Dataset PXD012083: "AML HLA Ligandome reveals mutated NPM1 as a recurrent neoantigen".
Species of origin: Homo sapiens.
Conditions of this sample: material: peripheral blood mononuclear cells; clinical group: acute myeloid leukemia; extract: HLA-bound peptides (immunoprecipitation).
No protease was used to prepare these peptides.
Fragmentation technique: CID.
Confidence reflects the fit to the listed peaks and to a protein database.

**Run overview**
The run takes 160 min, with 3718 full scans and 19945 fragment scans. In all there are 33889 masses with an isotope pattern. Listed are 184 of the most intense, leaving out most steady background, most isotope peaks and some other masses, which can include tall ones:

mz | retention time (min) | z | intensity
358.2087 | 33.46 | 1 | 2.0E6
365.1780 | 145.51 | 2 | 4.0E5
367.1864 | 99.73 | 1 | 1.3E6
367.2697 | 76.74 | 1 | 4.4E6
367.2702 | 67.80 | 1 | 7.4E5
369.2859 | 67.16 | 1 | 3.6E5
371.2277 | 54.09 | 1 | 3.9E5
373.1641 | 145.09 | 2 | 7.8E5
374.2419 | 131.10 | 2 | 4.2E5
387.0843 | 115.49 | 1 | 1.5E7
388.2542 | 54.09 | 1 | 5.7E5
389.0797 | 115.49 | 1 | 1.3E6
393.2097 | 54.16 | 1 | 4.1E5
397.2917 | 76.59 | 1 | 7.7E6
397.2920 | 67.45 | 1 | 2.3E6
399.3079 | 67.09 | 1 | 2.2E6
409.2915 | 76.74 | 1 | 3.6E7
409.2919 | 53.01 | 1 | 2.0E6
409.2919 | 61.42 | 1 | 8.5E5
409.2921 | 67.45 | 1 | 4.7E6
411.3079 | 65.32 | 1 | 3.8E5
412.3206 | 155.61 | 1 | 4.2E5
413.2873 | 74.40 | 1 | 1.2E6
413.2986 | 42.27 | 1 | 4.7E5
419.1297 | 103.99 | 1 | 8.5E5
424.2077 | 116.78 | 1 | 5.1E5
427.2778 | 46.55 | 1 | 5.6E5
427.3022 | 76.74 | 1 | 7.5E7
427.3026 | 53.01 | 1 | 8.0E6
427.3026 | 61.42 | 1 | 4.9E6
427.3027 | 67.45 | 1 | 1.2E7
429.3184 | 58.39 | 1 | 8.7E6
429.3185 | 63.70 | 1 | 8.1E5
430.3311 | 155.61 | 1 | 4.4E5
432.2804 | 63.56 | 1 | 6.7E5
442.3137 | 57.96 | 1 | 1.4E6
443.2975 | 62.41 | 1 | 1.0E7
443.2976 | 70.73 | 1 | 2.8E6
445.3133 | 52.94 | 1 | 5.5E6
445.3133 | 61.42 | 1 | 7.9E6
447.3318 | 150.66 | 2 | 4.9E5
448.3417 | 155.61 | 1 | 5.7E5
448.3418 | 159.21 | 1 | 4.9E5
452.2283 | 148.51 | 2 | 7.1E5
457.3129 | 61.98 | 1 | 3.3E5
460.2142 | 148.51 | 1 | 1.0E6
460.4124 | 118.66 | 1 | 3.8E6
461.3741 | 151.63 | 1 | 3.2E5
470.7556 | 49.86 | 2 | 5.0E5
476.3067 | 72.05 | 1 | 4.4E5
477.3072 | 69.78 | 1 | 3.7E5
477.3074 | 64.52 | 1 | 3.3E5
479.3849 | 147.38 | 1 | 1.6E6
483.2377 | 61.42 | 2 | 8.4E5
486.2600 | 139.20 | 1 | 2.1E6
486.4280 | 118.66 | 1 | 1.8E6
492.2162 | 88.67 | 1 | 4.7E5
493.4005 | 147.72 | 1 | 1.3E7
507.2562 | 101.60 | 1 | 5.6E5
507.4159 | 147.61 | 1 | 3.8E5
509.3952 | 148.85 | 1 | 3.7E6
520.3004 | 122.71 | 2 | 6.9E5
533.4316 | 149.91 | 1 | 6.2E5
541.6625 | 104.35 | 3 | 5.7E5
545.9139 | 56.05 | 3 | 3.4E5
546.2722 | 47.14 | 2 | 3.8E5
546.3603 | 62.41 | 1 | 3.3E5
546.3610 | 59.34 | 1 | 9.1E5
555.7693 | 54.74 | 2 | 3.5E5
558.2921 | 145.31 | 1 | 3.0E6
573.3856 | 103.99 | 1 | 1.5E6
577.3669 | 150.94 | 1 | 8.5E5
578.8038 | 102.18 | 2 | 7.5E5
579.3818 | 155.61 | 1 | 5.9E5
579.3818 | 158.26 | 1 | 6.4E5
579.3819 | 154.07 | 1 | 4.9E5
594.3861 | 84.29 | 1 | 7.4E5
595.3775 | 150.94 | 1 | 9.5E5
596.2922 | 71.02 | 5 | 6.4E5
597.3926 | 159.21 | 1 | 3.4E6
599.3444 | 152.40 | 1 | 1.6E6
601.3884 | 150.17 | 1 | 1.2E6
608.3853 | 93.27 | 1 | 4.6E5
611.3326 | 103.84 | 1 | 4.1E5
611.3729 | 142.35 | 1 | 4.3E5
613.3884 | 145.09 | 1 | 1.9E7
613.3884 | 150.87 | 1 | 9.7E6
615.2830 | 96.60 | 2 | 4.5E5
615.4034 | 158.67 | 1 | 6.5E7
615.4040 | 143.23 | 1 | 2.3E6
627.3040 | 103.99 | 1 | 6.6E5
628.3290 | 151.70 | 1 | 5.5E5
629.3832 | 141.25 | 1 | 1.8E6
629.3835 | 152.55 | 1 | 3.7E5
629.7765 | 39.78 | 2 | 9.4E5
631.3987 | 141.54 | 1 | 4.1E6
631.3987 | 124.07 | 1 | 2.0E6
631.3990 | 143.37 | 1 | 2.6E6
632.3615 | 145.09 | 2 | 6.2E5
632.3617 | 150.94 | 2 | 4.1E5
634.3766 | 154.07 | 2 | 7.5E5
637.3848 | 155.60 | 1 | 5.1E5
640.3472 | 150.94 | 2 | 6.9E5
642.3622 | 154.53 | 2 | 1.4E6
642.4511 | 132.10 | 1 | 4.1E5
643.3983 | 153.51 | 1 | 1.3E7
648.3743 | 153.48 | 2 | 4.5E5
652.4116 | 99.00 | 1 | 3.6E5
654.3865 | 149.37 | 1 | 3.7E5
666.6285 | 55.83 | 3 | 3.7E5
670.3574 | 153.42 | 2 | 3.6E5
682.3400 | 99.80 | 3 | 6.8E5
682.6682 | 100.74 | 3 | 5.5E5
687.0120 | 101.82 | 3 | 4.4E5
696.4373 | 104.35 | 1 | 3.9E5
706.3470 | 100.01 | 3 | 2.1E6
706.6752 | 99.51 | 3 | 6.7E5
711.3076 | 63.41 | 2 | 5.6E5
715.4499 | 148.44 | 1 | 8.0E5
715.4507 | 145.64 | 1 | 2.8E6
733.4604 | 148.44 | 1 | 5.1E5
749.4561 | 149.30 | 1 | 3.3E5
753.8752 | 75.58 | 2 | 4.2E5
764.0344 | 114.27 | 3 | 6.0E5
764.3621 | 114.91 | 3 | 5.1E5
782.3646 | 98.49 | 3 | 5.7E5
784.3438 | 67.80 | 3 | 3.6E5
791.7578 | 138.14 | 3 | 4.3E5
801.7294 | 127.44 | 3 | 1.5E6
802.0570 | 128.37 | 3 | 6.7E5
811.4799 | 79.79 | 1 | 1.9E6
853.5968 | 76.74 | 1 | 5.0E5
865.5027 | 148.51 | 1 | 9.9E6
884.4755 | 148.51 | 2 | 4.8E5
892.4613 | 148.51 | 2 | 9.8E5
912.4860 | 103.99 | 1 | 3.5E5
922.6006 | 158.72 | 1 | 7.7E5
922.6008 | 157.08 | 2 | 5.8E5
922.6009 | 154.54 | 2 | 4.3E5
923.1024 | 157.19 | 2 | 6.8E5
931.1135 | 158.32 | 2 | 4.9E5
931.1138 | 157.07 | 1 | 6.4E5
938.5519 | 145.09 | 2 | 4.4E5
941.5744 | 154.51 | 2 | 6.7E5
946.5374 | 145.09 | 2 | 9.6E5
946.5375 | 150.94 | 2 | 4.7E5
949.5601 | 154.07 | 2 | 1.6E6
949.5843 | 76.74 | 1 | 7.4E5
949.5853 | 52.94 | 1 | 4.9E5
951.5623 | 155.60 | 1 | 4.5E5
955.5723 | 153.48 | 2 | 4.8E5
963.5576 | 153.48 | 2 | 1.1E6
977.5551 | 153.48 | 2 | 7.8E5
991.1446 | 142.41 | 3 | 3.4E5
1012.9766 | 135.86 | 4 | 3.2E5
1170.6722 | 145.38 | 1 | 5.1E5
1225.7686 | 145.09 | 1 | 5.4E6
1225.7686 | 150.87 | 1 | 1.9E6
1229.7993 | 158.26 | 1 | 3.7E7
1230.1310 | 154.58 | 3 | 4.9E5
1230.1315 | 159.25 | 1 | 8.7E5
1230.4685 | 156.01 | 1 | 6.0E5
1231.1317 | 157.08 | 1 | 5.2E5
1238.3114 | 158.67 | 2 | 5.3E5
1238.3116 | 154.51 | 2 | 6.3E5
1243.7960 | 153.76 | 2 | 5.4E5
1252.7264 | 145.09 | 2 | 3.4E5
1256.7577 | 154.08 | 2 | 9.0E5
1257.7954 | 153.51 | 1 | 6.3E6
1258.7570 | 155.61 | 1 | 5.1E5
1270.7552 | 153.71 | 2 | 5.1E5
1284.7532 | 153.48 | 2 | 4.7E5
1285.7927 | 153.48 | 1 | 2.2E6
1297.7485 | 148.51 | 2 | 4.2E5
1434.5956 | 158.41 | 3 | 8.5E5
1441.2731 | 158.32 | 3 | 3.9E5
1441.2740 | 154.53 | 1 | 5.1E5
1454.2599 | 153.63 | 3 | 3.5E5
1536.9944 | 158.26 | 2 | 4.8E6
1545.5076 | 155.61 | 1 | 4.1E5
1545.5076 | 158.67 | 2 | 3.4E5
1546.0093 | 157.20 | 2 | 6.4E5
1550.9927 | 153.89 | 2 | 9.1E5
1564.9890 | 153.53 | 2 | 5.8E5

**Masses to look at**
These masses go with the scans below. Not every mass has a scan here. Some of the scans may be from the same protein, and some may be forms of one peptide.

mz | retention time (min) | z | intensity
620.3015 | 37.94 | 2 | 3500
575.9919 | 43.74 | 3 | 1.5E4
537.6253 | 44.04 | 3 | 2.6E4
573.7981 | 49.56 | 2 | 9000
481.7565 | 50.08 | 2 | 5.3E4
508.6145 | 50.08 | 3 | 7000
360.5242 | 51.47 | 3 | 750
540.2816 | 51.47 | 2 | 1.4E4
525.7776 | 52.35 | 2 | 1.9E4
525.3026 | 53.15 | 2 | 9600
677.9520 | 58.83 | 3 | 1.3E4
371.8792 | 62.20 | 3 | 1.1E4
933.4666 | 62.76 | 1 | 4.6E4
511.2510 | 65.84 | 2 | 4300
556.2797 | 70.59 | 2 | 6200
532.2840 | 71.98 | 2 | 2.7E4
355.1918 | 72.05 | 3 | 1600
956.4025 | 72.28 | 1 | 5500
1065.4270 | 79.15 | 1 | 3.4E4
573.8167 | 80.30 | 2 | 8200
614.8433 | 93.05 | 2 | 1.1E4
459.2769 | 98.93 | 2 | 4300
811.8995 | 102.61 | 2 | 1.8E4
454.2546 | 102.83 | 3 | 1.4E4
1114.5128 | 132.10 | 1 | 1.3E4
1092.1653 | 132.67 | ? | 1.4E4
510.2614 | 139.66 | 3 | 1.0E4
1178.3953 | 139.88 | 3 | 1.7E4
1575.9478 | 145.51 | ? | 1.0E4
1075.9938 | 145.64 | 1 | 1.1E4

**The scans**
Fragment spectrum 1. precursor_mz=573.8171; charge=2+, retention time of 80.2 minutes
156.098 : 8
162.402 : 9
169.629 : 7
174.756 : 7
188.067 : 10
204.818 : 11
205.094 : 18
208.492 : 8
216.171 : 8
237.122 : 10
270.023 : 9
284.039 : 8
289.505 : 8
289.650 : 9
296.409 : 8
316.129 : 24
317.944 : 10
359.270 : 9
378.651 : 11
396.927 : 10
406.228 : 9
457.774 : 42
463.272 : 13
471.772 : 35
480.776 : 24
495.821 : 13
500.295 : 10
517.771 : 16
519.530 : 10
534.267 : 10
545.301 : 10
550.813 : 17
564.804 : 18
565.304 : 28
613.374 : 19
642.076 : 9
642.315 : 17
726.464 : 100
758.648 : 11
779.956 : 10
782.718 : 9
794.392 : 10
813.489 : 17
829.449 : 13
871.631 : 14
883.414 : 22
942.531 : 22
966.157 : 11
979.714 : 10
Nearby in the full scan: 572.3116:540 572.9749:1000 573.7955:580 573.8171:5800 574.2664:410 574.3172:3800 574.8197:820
Identified fragments:
- 205.094: y1
- 500.295: b4
- 613.374: b5
- 726.464: b6
- 813.489: b7
- 942.531: b8
- 471.772: b8^2
- 316.129: y2-H2O
- 564.804: precursor-H2O^2
- 565.304: precursor-NH3^2
Proposed sequence: RSKQLISEW
Conf.: 99%

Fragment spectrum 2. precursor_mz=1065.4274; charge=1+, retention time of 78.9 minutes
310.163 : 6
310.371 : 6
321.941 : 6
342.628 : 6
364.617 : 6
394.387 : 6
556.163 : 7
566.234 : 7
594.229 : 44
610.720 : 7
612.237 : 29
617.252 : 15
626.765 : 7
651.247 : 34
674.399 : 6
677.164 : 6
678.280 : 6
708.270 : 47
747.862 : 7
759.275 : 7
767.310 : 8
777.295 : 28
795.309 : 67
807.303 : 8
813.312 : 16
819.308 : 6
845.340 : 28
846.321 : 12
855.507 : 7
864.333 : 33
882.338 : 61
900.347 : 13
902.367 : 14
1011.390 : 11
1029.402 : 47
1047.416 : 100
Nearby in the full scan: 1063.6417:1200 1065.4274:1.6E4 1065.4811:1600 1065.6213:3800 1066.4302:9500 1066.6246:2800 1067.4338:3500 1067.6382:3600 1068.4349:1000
Identified fragments:
- 617.252: y6
- 845.340: y10
- 902.367: y11
- 612.237: b7
- 813.312: b10
- 900.347: b11
- 594.229: b7-H2O
- 651.247: b8-H2O
- 708.270: b9-H2O
- 795.309: b10-H2O
- 882.338: b11-H2O
- 1047.416: precursor-H2O
Proposed sequence: YGGGGGYGGSSF
Conf.: 99%

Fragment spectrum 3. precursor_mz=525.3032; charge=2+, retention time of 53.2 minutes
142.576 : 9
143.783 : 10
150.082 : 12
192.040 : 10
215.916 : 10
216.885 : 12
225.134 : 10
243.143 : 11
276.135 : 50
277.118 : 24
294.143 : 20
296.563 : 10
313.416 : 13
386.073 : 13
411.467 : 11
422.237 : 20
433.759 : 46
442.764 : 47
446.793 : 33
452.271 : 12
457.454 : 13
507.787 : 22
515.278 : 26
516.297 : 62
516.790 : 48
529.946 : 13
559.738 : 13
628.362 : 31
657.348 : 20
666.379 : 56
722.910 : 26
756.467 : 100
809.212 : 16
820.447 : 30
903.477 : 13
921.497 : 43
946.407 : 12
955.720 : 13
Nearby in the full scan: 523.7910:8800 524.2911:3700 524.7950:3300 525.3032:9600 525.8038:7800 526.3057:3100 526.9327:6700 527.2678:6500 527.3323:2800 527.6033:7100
Identified fragments:
- 294.143: y2
- 422.237: y3
- 820.447: y7
- 921.497: y8
- 515.278: b5
- 628.362: b6
- 442.764: b8^2
- 276.135: y2-H2O
- 277.118: y2-NH3
- 433.759: b8-H2O^2
- 516.297: precursor-H2O^2
- 516.790: precursor-NH3^2
Proposed sequence: KTVGEIKQF
Conf.: 99%

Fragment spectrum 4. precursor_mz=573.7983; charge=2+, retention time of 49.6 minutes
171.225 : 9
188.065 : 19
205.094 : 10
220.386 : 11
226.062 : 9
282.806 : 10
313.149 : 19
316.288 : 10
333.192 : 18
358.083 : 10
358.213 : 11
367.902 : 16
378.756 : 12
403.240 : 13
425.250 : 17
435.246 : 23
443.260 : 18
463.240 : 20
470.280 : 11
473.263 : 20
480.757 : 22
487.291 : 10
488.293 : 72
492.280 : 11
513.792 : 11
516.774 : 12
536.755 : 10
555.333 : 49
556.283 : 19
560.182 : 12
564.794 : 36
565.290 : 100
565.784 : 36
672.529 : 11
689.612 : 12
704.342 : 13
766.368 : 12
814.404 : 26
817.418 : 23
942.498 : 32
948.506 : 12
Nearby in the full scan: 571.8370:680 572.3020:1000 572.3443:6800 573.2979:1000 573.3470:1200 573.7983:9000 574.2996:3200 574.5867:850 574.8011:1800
Identified fragments:
- 205.094: y1
- 333.192: y2
- 817.418: y6
- 473.263: y7^2
- 516.774: y8^2
- 443.260: b4
- 814.404: b7
- 942.498: b8
- 313.149: b3-NH3
- 425.250: b4-H2O
- 463.240: b8-NH3^2
- 564.794: precursor-H2O^2
- 565.290: precursor-NH3^2
Proposed sequence: NSKLQNEKW
Conf.: 99%

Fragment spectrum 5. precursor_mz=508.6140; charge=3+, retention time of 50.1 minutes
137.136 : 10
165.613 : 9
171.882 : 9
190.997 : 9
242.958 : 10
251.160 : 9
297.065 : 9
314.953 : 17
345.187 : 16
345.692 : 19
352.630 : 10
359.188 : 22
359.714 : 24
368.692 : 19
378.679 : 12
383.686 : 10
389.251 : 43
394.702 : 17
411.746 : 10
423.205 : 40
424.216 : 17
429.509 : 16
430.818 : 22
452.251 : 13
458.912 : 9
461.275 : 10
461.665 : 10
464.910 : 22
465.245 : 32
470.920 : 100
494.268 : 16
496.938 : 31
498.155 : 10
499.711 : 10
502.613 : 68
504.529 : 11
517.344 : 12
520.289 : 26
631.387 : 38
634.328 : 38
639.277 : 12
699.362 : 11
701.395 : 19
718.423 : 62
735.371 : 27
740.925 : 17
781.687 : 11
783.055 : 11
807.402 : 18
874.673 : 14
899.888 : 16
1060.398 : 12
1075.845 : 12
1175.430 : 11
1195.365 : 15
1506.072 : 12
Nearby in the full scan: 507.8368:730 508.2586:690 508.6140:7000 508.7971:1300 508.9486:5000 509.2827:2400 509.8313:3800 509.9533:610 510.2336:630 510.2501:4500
Identified fragments:
- 389.251: y3
- 517.344: y4
- 631.387: y5
- 718.423: y6
- 359.714: y6^2
- 520.289: b4
- 634.328: b5
- 735.371: b6
- 701.395: y6-NH3
- 494.268: y9-NH3^2
- 359.188: b6-H2O^2
- 394.702: b7-H2O^2
- 502.613: precursor-H2O^3
Proposed sequence: RLSYNTASNKTRL
Conf.: 99%

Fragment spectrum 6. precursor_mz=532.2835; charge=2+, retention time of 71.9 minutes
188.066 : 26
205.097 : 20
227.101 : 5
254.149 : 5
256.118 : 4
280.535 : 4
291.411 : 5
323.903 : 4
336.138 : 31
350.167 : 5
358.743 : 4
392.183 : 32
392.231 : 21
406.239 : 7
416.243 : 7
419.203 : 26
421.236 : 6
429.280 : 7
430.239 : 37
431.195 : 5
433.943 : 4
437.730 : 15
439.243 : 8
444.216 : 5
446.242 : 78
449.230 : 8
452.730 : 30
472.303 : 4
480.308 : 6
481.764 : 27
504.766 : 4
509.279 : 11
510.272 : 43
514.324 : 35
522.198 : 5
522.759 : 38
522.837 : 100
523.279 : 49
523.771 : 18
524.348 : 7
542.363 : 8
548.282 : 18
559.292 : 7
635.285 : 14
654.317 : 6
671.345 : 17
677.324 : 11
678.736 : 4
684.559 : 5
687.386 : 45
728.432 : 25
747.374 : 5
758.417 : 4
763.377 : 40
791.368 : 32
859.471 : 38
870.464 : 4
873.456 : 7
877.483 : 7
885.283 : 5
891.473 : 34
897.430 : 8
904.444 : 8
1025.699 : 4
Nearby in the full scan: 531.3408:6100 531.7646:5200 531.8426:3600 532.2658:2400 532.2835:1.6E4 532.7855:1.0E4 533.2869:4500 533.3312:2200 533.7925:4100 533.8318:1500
Identified fragments:
- 205.097: y1
- 336.138: y2
- 522.198: y4
- 635.285: y5
- 763.377: y6
- 891.473: y7
- 446.242: y7^2
- 481.764: y8^2
- 429.280: b4
- 542.363: b5
- 728.432: b7
- 859.471: b8
- 430.239: b8^2
- 873.456: y7-H2O
- 437.730: y7-NH3^2
- 524.348: b5-H2O
- 421.236: b8-H2O^2
- 523.279: precursor-H2O^2
- 523.771: precursor-NH3^2
- 431.195: internal LGEM
Proposed sequence: TAKKLGEMW
Conf.: 99%

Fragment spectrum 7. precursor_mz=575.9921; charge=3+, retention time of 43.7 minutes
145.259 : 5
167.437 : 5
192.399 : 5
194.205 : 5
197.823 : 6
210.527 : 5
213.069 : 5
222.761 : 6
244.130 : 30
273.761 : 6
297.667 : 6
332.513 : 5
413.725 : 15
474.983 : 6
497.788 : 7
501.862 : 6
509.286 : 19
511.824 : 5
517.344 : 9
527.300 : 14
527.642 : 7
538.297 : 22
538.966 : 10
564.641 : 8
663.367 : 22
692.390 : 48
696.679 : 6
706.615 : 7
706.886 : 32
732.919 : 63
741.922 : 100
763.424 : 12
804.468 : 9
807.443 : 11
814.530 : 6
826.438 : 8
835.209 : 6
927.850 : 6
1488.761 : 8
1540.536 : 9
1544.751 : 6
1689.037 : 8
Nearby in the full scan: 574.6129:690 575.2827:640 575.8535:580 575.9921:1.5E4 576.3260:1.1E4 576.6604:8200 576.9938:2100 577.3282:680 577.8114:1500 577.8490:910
Identified fragments:
- 244.130: y2
- 826.438: y9
- 413.725: y9^2
- 663.367: y14^2
- 706.886: y15^2
- 763.424: y16^2
- 509.286: y16^3
- 538.297: y17^3
- 692.390: b15^2
- 741.922: b16^2
- 732.919: b16-H2O^2
Proposed sequence: LSISGKRSAPGGGSKVPQ
Conf.: 90%

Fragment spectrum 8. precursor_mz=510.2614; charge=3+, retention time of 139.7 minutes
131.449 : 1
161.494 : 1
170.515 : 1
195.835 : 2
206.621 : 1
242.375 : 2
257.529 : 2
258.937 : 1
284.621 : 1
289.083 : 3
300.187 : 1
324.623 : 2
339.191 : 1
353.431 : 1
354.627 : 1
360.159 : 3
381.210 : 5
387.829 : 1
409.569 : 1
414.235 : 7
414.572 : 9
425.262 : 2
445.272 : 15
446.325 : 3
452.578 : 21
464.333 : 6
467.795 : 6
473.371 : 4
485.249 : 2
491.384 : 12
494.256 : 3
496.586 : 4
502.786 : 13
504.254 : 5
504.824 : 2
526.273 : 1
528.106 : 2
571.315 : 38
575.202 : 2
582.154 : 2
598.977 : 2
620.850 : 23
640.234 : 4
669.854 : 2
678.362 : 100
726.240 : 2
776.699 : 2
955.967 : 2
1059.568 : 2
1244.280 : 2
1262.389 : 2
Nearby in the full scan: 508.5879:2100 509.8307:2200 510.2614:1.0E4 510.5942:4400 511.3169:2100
Identified fragments:
- 445.272: y8^2
- 502.786: y9^2
- 571.315: y10^2
- 381.210: y10^3
- 620.850: y11^2
- 414.235: y11^3
- 678.362: y12^2
- 452.578: y12^3
- 289.083: b2
- 640.234: b5
- 669.854: y12-NH3^2
- 360.159: a3
- 504.254: precursor-H2O^3
- 414.572: y11^3 13C
Proposed sequence: [Acetyl]-MDVHDLFRRLGAG
Conf.: 90%

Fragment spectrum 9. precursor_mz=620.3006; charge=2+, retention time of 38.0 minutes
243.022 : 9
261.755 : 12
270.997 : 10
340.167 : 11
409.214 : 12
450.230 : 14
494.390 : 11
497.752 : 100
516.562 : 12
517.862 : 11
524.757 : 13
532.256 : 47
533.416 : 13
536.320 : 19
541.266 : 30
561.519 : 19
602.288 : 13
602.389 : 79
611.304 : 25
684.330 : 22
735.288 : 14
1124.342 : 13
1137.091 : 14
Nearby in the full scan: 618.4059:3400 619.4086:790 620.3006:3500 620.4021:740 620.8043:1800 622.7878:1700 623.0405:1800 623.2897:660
Identified fragments: no assignments
Proposed sequence: unknown

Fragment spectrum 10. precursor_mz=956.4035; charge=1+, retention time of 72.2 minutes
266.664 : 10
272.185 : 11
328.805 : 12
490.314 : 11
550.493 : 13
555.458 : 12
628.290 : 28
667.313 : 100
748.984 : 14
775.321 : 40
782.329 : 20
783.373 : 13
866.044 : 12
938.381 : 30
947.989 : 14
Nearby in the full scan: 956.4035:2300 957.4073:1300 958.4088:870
Identified fragments:
- 667.313: y6
- 782.329: y7
- 628.290: b7
- 775.321: b8
- 938.381: precursor-H2O
Proposed sequence: SSDPGALM[Oxidation]Y
Conf.: 90%
Alternative assignments: SSDP[Oxidation]GALMY - 5%

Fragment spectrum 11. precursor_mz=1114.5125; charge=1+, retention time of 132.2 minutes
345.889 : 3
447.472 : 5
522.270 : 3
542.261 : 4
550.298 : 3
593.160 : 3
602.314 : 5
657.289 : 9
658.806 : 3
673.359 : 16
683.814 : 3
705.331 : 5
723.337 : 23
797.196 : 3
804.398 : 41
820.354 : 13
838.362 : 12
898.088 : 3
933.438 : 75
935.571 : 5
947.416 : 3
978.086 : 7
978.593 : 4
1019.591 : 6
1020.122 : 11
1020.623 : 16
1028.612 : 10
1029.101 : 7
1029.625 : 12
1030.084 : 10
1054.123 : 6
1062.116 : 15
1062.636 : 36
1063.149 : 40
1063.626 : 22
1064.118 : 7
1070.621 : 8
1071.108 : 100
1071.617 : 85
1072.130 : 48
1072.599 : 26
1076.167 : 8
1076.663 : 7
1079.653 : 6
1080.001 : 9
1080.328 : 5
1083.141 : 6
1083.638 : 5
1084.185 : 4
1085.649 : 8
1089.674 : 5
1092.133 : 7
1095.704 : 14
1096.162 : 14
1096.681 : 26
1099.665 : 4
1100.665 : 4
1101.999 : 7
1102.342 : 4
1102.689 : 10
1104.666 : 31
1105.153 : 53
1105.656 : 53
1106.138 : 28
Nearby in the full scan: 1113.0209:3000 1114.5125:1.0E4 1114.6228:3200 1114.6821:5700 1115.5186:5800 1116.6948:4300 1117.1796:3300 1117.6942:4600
Identified fragments:
- 723.337: y6
- 838.362: y7
- 602.314: b5
- 673.359: b6
- 804.398: b7
- 933.438: b8
- 705.331: y6-H2O
- 820.354: y7-H2O
Proposed sequence: YIDPIAMEY
Conf.: 99%

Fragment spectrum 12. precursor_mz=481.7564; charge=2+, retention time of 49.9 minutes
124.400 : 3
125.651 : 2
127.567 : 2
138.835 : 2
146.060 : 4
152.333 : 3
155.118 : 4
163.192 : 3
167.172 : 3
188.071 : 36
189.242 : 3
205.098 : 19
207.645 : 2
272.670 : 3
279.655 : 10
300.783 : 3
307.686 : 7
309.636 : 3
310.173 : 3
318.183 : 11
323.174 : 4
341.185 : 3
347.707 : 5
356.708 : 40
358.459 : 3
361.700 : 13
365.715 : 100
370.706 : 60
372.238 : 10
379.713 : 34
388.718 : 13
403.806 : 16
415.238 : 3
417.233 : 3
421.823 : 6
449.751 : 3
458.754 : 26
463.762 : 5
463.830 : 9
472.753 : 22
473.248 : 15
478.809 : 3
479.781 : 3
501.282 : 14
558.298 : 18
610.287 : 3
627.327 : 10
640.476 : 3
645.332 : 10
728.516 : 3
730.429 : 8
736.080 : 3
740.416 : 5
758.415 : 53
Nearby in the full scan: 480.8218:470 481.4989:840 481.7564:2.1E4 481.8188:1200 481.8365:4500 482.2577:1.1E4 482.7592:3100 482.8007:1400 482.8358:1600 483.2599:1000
Identified fragments:
- 205.098: y1
- 318.183: y2
- 372.238: b3
- 501.282: b4
- 558.298: b5
- 279.655: b5^2
- 645.332: b6
- 323.174: b6^2
- 758.415: b7
- 379.713: b7^2
- 627.327: b6-H2O
- 740.416: b7-H2O
- 370.706: b7-H2O^2
- 730.429: a7
- 472.753: precursor-H2O^2
- 473.248: precursor-NH3^2
Proposed sequence: RSKEGSIW
Conf.: 90%

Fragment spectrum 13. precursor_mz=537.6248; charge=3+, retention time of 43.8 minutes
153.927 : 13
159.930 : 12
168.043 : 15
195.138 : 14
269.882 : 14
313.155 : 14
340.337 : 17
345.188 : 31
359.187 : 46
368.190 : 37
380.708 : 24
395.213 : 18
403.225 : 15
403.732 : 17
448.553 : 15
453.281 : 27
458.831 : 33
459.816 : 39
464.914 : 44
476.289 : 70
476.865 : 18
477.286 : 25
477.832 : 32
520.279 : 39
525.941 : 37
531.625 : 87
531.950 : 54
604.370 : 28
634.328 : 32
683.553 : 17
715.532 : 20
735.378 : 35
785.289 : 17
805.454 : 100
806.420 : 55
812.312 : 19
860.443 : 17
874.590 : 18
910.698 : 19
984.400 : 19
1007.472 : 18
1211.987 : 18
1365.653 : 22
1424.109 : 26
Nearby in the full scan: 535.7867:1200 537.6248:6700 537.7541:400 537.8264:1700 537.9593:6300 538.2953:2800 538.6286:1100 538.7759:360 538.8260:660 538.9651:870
Relative to scan 5, the neutral mass is about 87.03 Da heavier. Recurring here: that scan's b4, b5 and b6. Moved by the same mass, divided by the ion's charge: that scan's y3 to 476.289 (y4 here), y4 to 604.370 (y5 here), y6 to 805.454 (y7 here), y6^2 to 403.225 (y7^2 here).
Identified fragments:
- 476.289: y4
- 604.370: y5
- 805.454: y7
- 403.225: y7^2
- 520.279: b4
- 634.328: b5
- 735.378: b6
- 368.190: b6^2
- 806.420: b7
- 1007.472: b9
- 359.187: b6-H2O^2
- 531.625: precursor-H2O^3
- 531.950: precursor-NH3^3
Proposed sequence: RLSYNTASNKTRLS
Conf.: 90%

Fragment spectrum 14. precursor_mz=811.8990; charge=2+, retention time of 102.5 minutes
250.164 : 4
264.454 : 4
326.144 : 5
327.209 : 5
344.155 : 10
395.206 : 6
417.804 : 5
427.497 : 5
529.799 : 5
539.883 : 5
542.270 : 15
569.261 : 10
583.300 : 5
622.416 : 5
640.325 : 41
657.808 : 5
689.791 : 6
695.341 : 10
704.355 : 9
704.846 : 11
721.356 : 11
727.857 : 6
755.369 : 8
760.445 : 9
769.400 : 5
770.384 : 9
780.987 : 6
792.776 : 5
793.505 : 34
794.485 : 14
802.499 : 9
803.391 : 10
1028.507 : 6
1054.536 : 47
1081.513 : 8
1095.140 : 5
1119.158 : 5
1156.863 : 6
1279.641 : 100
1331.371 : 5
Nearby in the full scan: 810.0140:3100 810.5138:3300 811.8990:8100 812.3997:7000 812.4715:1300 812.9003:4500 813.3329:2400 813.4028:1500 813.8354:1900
Identified fragments:
- 395.206: y3
- 542.270: y4
- 769.400: y6
- 1054.536: y9
- 1279.641: y11
- 640.325: y11^2
- 704.355: y12^2
- 344.155: b3
- 569.261: b5
- 1081.513: b10
- 721.356: b13^2
- 695.341: y12-H2O^2
- 326.144: b3-H2O
- 803.391: precursor-NH3^2
Proposed sequence: NTQPQPSTNIFGRY
Conf.: 99%

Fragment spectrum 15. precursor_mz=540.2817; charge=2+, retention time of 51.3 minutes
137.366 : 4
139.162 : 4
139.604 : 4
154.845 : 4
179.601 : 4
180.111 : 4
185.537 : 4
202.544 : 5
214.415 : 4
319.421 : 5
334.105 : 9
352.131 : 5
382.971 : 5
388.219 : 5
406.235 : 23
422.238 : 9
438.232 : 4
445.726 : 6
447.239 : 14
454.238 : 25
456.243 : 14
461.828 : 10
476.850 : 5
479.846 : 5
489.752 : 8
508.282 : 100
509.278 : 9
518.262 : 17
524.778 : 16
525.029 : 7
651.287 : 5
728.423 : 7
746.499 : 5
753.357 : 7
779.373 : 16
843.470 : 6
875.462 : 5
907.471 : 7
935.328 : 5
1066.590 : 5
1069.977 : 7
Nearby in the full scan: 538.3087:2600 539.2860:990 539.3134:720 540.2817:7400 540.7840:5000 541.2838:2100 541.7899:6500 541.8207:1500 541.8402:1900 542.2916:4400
Against scan 6, the neutral mass is about 16.00 Da heavier. The peaks in common include that scan's b7. Shifted by that mass, divided by the ion's charge: scan 6's b8 to 875.462, b8^2 to 438.232, y2 to 352.131, y5 to 651.287, y6 to 779.373.
Identified fragments:
- 352.131: y2
- 651.287: y5
- 779.373: y6
- 907.471: y7
- 454.238: y7^2
- 489.752: y8^2
- 728.423: b7
- 875.462: b8
- 438.232: b8^2
- 843.470: y7-CH4SO
- 422.238: y7-CH4SO^2
- 445.726: y7-NH3^2
- 508.282: precursor-CH4SO^2
- 334.105: internal GEM[Oxidation]
Proposed sequence: TAKKLGEM[Oxidation]W
Conf.: 99%

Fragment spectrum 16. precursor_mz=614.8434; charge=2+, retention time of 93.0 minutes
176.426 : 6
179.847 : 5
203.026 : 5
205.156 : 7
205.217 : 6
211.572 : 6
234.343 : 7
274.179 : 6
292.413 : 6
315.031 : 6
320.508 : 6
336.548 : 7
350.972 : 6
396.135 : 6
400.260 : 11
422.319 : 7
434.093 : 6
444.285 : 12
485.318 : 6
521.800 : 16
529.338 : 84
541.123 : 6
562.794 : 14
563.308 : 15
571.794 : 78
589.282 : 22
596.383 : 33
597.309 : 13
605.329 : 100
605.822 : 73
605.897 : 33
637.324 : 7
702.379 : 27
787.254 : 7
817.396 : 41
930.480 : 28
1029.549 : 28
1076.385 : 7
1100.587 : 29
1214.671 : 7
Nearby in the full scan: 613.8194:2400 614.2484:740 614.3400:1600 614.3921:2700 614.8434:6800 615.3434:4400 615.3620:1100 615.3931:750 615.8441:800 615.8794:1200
Identified fragments:
- 589.282: y4
- 817.396: y6
- 930.480: y7
- 1029.549: y8
- 1100.587: y9
Proposed sequence: KAVIDLNNRW
Conf.: 99%

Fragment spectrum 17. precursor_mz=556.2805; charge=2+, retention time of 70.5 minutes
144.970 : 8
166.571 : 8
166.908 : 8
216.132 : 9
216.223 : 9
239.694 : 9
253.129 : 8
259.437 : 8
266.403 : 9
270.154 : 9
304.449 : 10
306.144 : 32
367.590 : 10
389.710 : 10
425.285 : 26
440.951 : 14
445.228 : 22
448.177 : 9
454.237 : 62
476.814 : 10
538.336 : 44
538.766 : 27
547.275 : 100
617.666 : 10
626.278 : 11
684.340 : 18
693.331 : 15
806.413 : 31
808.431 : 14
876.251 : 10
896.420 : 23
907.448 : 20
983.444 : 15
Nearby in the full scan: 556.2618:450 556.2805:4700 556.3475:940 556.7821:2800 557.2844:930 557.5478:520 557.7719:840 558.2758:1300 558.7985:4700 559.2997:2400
Identified fragments:
- 306.144: y2
- 684.340: y6
- 896.420: y8
- 983.444: y9
- 216.132: b2
- 693.331: b7
- 806.413: b8
- 907.448: b9
- 454.237: b9^2
- 445.228: b9-H2O^2
- 547.275: precursor-H2O^2
Proposed sequence: KSPDGAHLTW
Conf.: 99%

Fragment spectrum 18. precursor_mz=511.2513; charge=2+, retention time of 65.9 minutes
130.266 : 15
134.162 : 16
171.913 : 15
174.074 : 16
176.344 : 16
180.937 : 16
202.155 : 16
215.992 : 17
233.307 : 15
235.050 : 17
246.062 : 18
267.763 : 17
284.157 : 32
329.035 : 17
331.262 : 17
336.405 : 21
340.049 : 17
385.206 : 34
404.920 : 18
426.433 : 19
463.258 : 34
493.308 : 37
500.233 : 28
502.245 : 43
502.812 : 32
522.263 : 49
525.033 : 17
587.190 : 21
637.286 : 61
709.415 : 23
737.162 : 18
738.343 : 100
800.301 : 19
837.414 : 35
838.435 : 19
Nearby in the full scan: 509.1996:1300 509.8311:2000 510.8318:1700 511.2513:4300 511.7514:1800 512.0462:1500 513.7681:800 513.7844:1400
Identified fragments:
- 522.263: y4
- 637.286: y5
- 738.343: y6
- 837.414: y7
- 284.157: b3
- 385.206: b4
- 500.233: b5
- 502.245: precursor-H2O^2
Proposed sequence: SPVTDFREA
Conf.: 98%

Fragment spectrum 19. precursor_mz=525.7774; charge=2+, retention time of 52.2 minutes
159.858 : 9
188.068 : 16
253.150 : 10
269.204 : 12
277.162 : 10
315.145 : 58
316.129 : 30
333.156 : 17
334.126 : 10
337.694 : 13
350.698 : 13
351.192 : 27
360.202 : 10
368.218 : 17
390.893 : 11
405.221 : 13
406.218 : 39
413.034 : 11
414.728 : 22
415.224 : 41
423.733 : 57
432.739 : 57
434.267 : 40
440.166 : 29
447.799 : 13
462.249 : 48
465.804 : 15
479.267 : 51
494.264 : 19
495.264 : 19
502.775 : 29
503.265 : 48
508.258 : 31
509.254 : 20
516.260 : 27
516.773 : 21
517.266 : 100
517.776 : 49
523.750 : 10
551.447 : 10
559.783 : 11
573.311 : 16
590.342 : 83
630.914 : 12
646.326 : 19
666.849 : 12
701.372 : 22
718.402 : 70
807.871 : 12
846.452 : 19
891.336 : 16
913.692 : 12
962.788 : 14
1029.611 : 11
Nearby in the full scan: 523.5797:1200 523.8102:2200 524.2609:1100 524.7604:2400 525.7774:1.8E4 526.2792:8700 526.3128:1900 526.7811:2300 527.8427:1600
Identified fragments:
- 333.156: y2
- 646.326: y5
- 405.221: b3
- 462.249: b4
- 590.342: b5
- 718.402: b6
- 846.452: b7
- 423.733: b7^2
- 315.145: y2-H2O
- 316.129: y2-NH3
- 573.311: b5-NH3
- 701.372: b6-NH3
- 350.698: b6-H2O^2
- 351.192: b6-NH3^2
- 414.728: b7-H2O^2
- 415.224: b7-NH3^2
- 516.773: precursor-H2O^2
- 517.266: precursor-NH3^2
Proposed sequence: RTFGKQQW
Conf.: 80%

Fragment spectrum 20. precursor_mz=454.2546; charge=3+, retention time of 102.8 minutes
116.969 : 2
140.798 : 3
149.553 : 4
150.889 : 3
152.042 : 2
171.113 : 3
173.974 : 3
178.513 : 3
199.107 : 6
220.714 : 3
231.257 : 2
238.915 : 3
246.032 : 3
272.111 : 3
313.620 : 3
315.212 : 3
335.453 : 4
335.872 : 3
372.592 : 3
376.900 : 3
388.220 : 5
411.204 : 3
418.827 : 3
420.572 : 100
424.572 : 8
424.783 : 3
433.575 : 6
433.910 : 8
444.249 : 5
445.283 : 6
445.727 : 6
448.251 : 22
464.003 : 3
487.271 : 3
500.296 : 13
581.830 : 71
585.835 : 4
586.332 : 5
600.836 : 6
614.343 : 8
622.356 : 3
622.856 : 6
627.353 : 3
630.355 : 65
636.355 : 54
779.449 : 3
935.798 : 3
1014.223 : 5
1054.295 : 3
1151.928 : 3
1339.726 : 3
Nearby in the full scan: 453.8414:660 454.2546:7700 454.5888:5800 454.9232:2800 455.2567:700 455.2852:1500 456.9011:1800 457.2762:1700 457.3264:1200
Identified fragments:
- 388.220: y5
- 500.296: y9^2
- 581.830: y10^2
- 630.355: y11^2
- 420.572: y11^3
- 199.107: b2
- 487.271: b7^2
- 600.836: b10^2
- 636.355: b11^2
- 627.353: b11-H2O^2
- 171.113: a2
- 448.251: precursor-H2O^3
Proposed sequence: TPYWRLRLGGAA
Conf.: 99%

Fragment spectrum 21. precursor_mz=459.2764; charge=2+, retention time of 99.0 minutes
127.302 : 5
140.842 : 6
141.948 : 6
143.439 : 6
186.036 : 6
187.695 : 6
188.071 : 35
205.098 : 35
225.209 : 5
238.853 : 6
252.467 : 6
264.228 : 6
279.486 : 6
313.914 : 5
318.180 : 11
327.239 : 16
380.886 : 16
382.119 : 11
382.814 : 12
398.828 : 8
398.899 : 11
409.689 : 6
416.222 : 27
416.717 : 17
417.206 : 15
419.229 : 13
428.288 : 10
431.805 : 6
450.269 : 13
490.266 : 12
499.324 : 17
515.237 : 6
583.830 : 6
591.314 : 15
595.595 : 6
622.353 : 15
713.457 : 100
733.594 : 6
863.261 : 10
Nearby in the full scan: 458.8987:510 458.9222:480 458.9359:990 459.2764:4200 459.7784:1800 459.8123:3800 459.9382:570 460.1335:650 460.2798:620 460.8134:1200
Identified fragments:
- 205.098: y1
- 318.180: y2
- 419.229: y3
- 490.266: y4
- 591.314: y5
- 327.239: b3
- 428.288: b4
- 499.324: b5
- 713.457: b7
- 450.269: precursor-H2O^2
Proposed sequence: KVVTATLW
Conf.: 99%

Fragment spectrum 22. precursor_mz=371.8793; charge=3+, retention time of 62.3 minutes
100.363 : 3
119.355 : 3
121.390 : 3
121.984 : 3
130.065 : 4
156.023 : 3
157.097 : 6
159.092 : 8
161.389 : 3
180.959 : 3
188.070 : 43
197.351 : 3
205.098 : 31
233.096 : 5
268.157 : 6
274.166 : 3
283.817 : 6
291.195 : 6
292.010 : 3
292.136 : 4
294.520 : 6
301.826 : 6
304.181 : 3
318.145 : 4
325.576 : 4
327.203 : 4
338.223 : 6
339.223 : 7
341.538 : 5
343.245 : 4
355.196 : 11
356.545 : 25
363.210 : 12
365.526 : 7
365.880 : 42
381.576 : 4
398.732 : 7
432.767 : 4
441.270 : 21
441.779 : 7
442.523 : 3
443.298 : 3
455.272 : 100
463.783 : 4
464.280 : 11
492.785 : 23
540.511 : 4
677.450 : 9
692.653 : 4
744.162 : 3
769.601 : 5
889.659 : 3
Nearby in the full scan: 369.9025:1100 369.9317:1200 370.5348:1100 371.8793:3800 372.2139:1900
Identified fragments:
- 205.098: y1
- 441.270: y7^2
- 233.096: b2
- 363.210: b6^2
- 398.732: b7^2
- 455.272: b8^2
- 365.880: precursor-H2O^3
- 159.092: imm(W)
Proposed sequence: TMKKVHALW
Conf.: 95%

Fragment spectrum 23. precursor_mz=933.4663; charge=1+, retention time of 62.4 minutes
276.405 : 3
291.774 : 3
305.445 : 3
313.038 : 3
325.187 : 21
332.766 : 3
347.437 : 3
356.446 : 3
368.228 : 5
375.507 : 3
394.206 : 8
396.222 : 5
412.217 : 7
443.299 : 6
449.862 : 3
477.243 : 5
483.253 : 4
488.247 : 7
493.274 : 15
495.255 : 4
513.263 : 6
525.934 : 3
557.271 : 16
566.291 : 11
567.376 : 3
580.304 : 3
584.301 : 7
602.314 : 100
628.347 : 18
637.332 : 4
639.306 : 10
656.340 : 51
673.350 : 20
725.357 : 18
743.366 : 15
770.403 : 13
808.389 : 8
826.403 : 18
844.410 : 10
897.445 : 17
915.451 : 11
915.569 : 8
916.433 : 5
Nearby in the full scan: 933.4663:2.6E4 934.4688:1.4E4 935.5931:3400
Identified fragments:
- 602.314: y6
- 673.350: y7
- 770.403: y8
- 557.271: b5
- 656.340: b6
- 743.366: b7
- 584.301: y6-H2O
- 725.357: b7-H2O
- 826.403: b8-H2O
- 628.347: a6
- 915.451: precursor-H2O
- 916.433: precursor-NH3
- 325.187: internal PQV
- 394.206: internal PAPQ
- 396.222: internal APQV
- 412.217: internal PQVS
- 493.274: internal PAPQV
- 513.263: internal PQVST
- 580.304: internal PAPQVS
Proposed sequence: YPAPQVSTA
Conf.: 99%

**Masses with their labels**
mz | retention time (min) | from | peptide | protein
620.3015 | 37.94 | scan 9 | unassigned | -
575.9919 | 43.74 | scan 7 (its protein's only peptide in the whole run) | LSISGKRSAPGGGSKVPQ | NPM1 (rests on one peptide)
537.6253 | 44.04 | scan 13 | RLSYNTASNKTRLS | RPL34
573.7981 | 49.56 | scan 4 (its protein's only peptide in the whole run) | NSKLQNEKW | ATP8B4 (rests on one peptide)
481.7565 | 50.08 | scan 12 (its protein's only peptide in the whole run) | RSKEGSIW | LMAN2 (rests on one peptide)
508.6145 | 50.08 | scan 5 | RLSYNTASNKTRL | RPL34
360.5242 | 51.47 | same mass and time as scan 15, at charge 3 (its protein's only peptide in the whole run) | TAKKLGEM[Oxidation]W | HMGB2 (rests on one peptide)
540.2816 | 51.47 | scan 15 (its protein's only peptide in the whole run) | TAKKLGEM[Oxidation]W | HMGB2 (rests on one peptide)
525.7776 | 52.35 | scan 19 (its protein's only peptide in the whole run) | RTFGKQQW (uncertain) | EIF3M, if the peptide is right (rests on one peptide)
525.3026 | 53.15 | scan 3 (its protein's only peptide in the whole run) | KTVGEIKQF | VPS33A (rests on one peptide)
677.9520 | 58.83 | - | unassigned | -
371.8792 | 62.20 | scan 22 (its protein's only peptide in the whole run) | TMKKVHALW | TFPI (rests on one peptide)
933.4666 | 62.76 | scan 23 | YPAPQVSTA | TUBA1A (or a close relative)
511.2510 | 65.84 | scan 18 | SPVTDFREA | U2AF1
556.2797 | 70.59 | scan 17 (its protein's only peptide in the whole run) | KSPDGAHLTW | HCFC1 (rests on one peptide)
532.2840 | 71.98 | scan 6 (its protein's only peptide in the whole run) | TAKKLGEMW | HMGB2 (rests on one peptide)
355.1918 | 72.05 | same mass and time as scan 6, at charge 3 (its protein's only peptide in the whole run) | TAKKLGEMW | HMGB2 (rests on one peptide)
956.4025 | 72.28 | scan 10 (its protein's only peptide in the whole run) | SSDPGALM[Oxidation]Y (site uncertain) | MMP8 (rests on one peptide)
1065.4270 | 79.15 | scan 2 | YGGGGGYGGSSF | HNRNPA0
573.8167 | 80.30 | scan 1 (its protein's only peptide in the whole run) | RSKQLISEW | PLPPR3 (rests on one peptide)
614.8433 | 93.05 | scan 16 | KAVIDLNNRW | U2AF1
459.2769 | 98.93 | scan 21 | KVVTATLW | RPA1
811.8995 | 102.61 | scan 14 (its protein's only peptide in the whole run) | NTQPQPSTNIFGRY | MED12 (rests on one peptide)
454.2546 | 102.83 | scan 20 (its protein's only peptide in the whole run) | TPYWRLRLGGAA | PTTG1IP (rests on one peptide)
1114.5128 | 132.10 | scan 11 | YIDPIAMEY | LAT2
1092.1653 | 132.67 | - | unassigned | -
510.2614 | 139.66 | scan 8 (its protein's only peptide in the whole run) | [Acetyl]-MDVHDLFRRLGAG | DDX52 (rests on one peptide)
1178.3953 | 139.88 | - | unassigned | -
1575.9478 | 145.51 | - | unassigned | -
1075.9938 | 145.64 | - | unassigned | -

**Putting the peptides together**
- Scans 5 and 13: 2 peptides of Large ribosomal subunit protein eL34 (RPL34, P49207). These scans cover residues 10-23 of its 117 residues.
- Scans 16 and 18: 2 peptides of Splicing factor U2AF 35 kDa subunit (U2AF1, Q01081). These scans cover residues 125-134 and 145-153 of its 240 residues.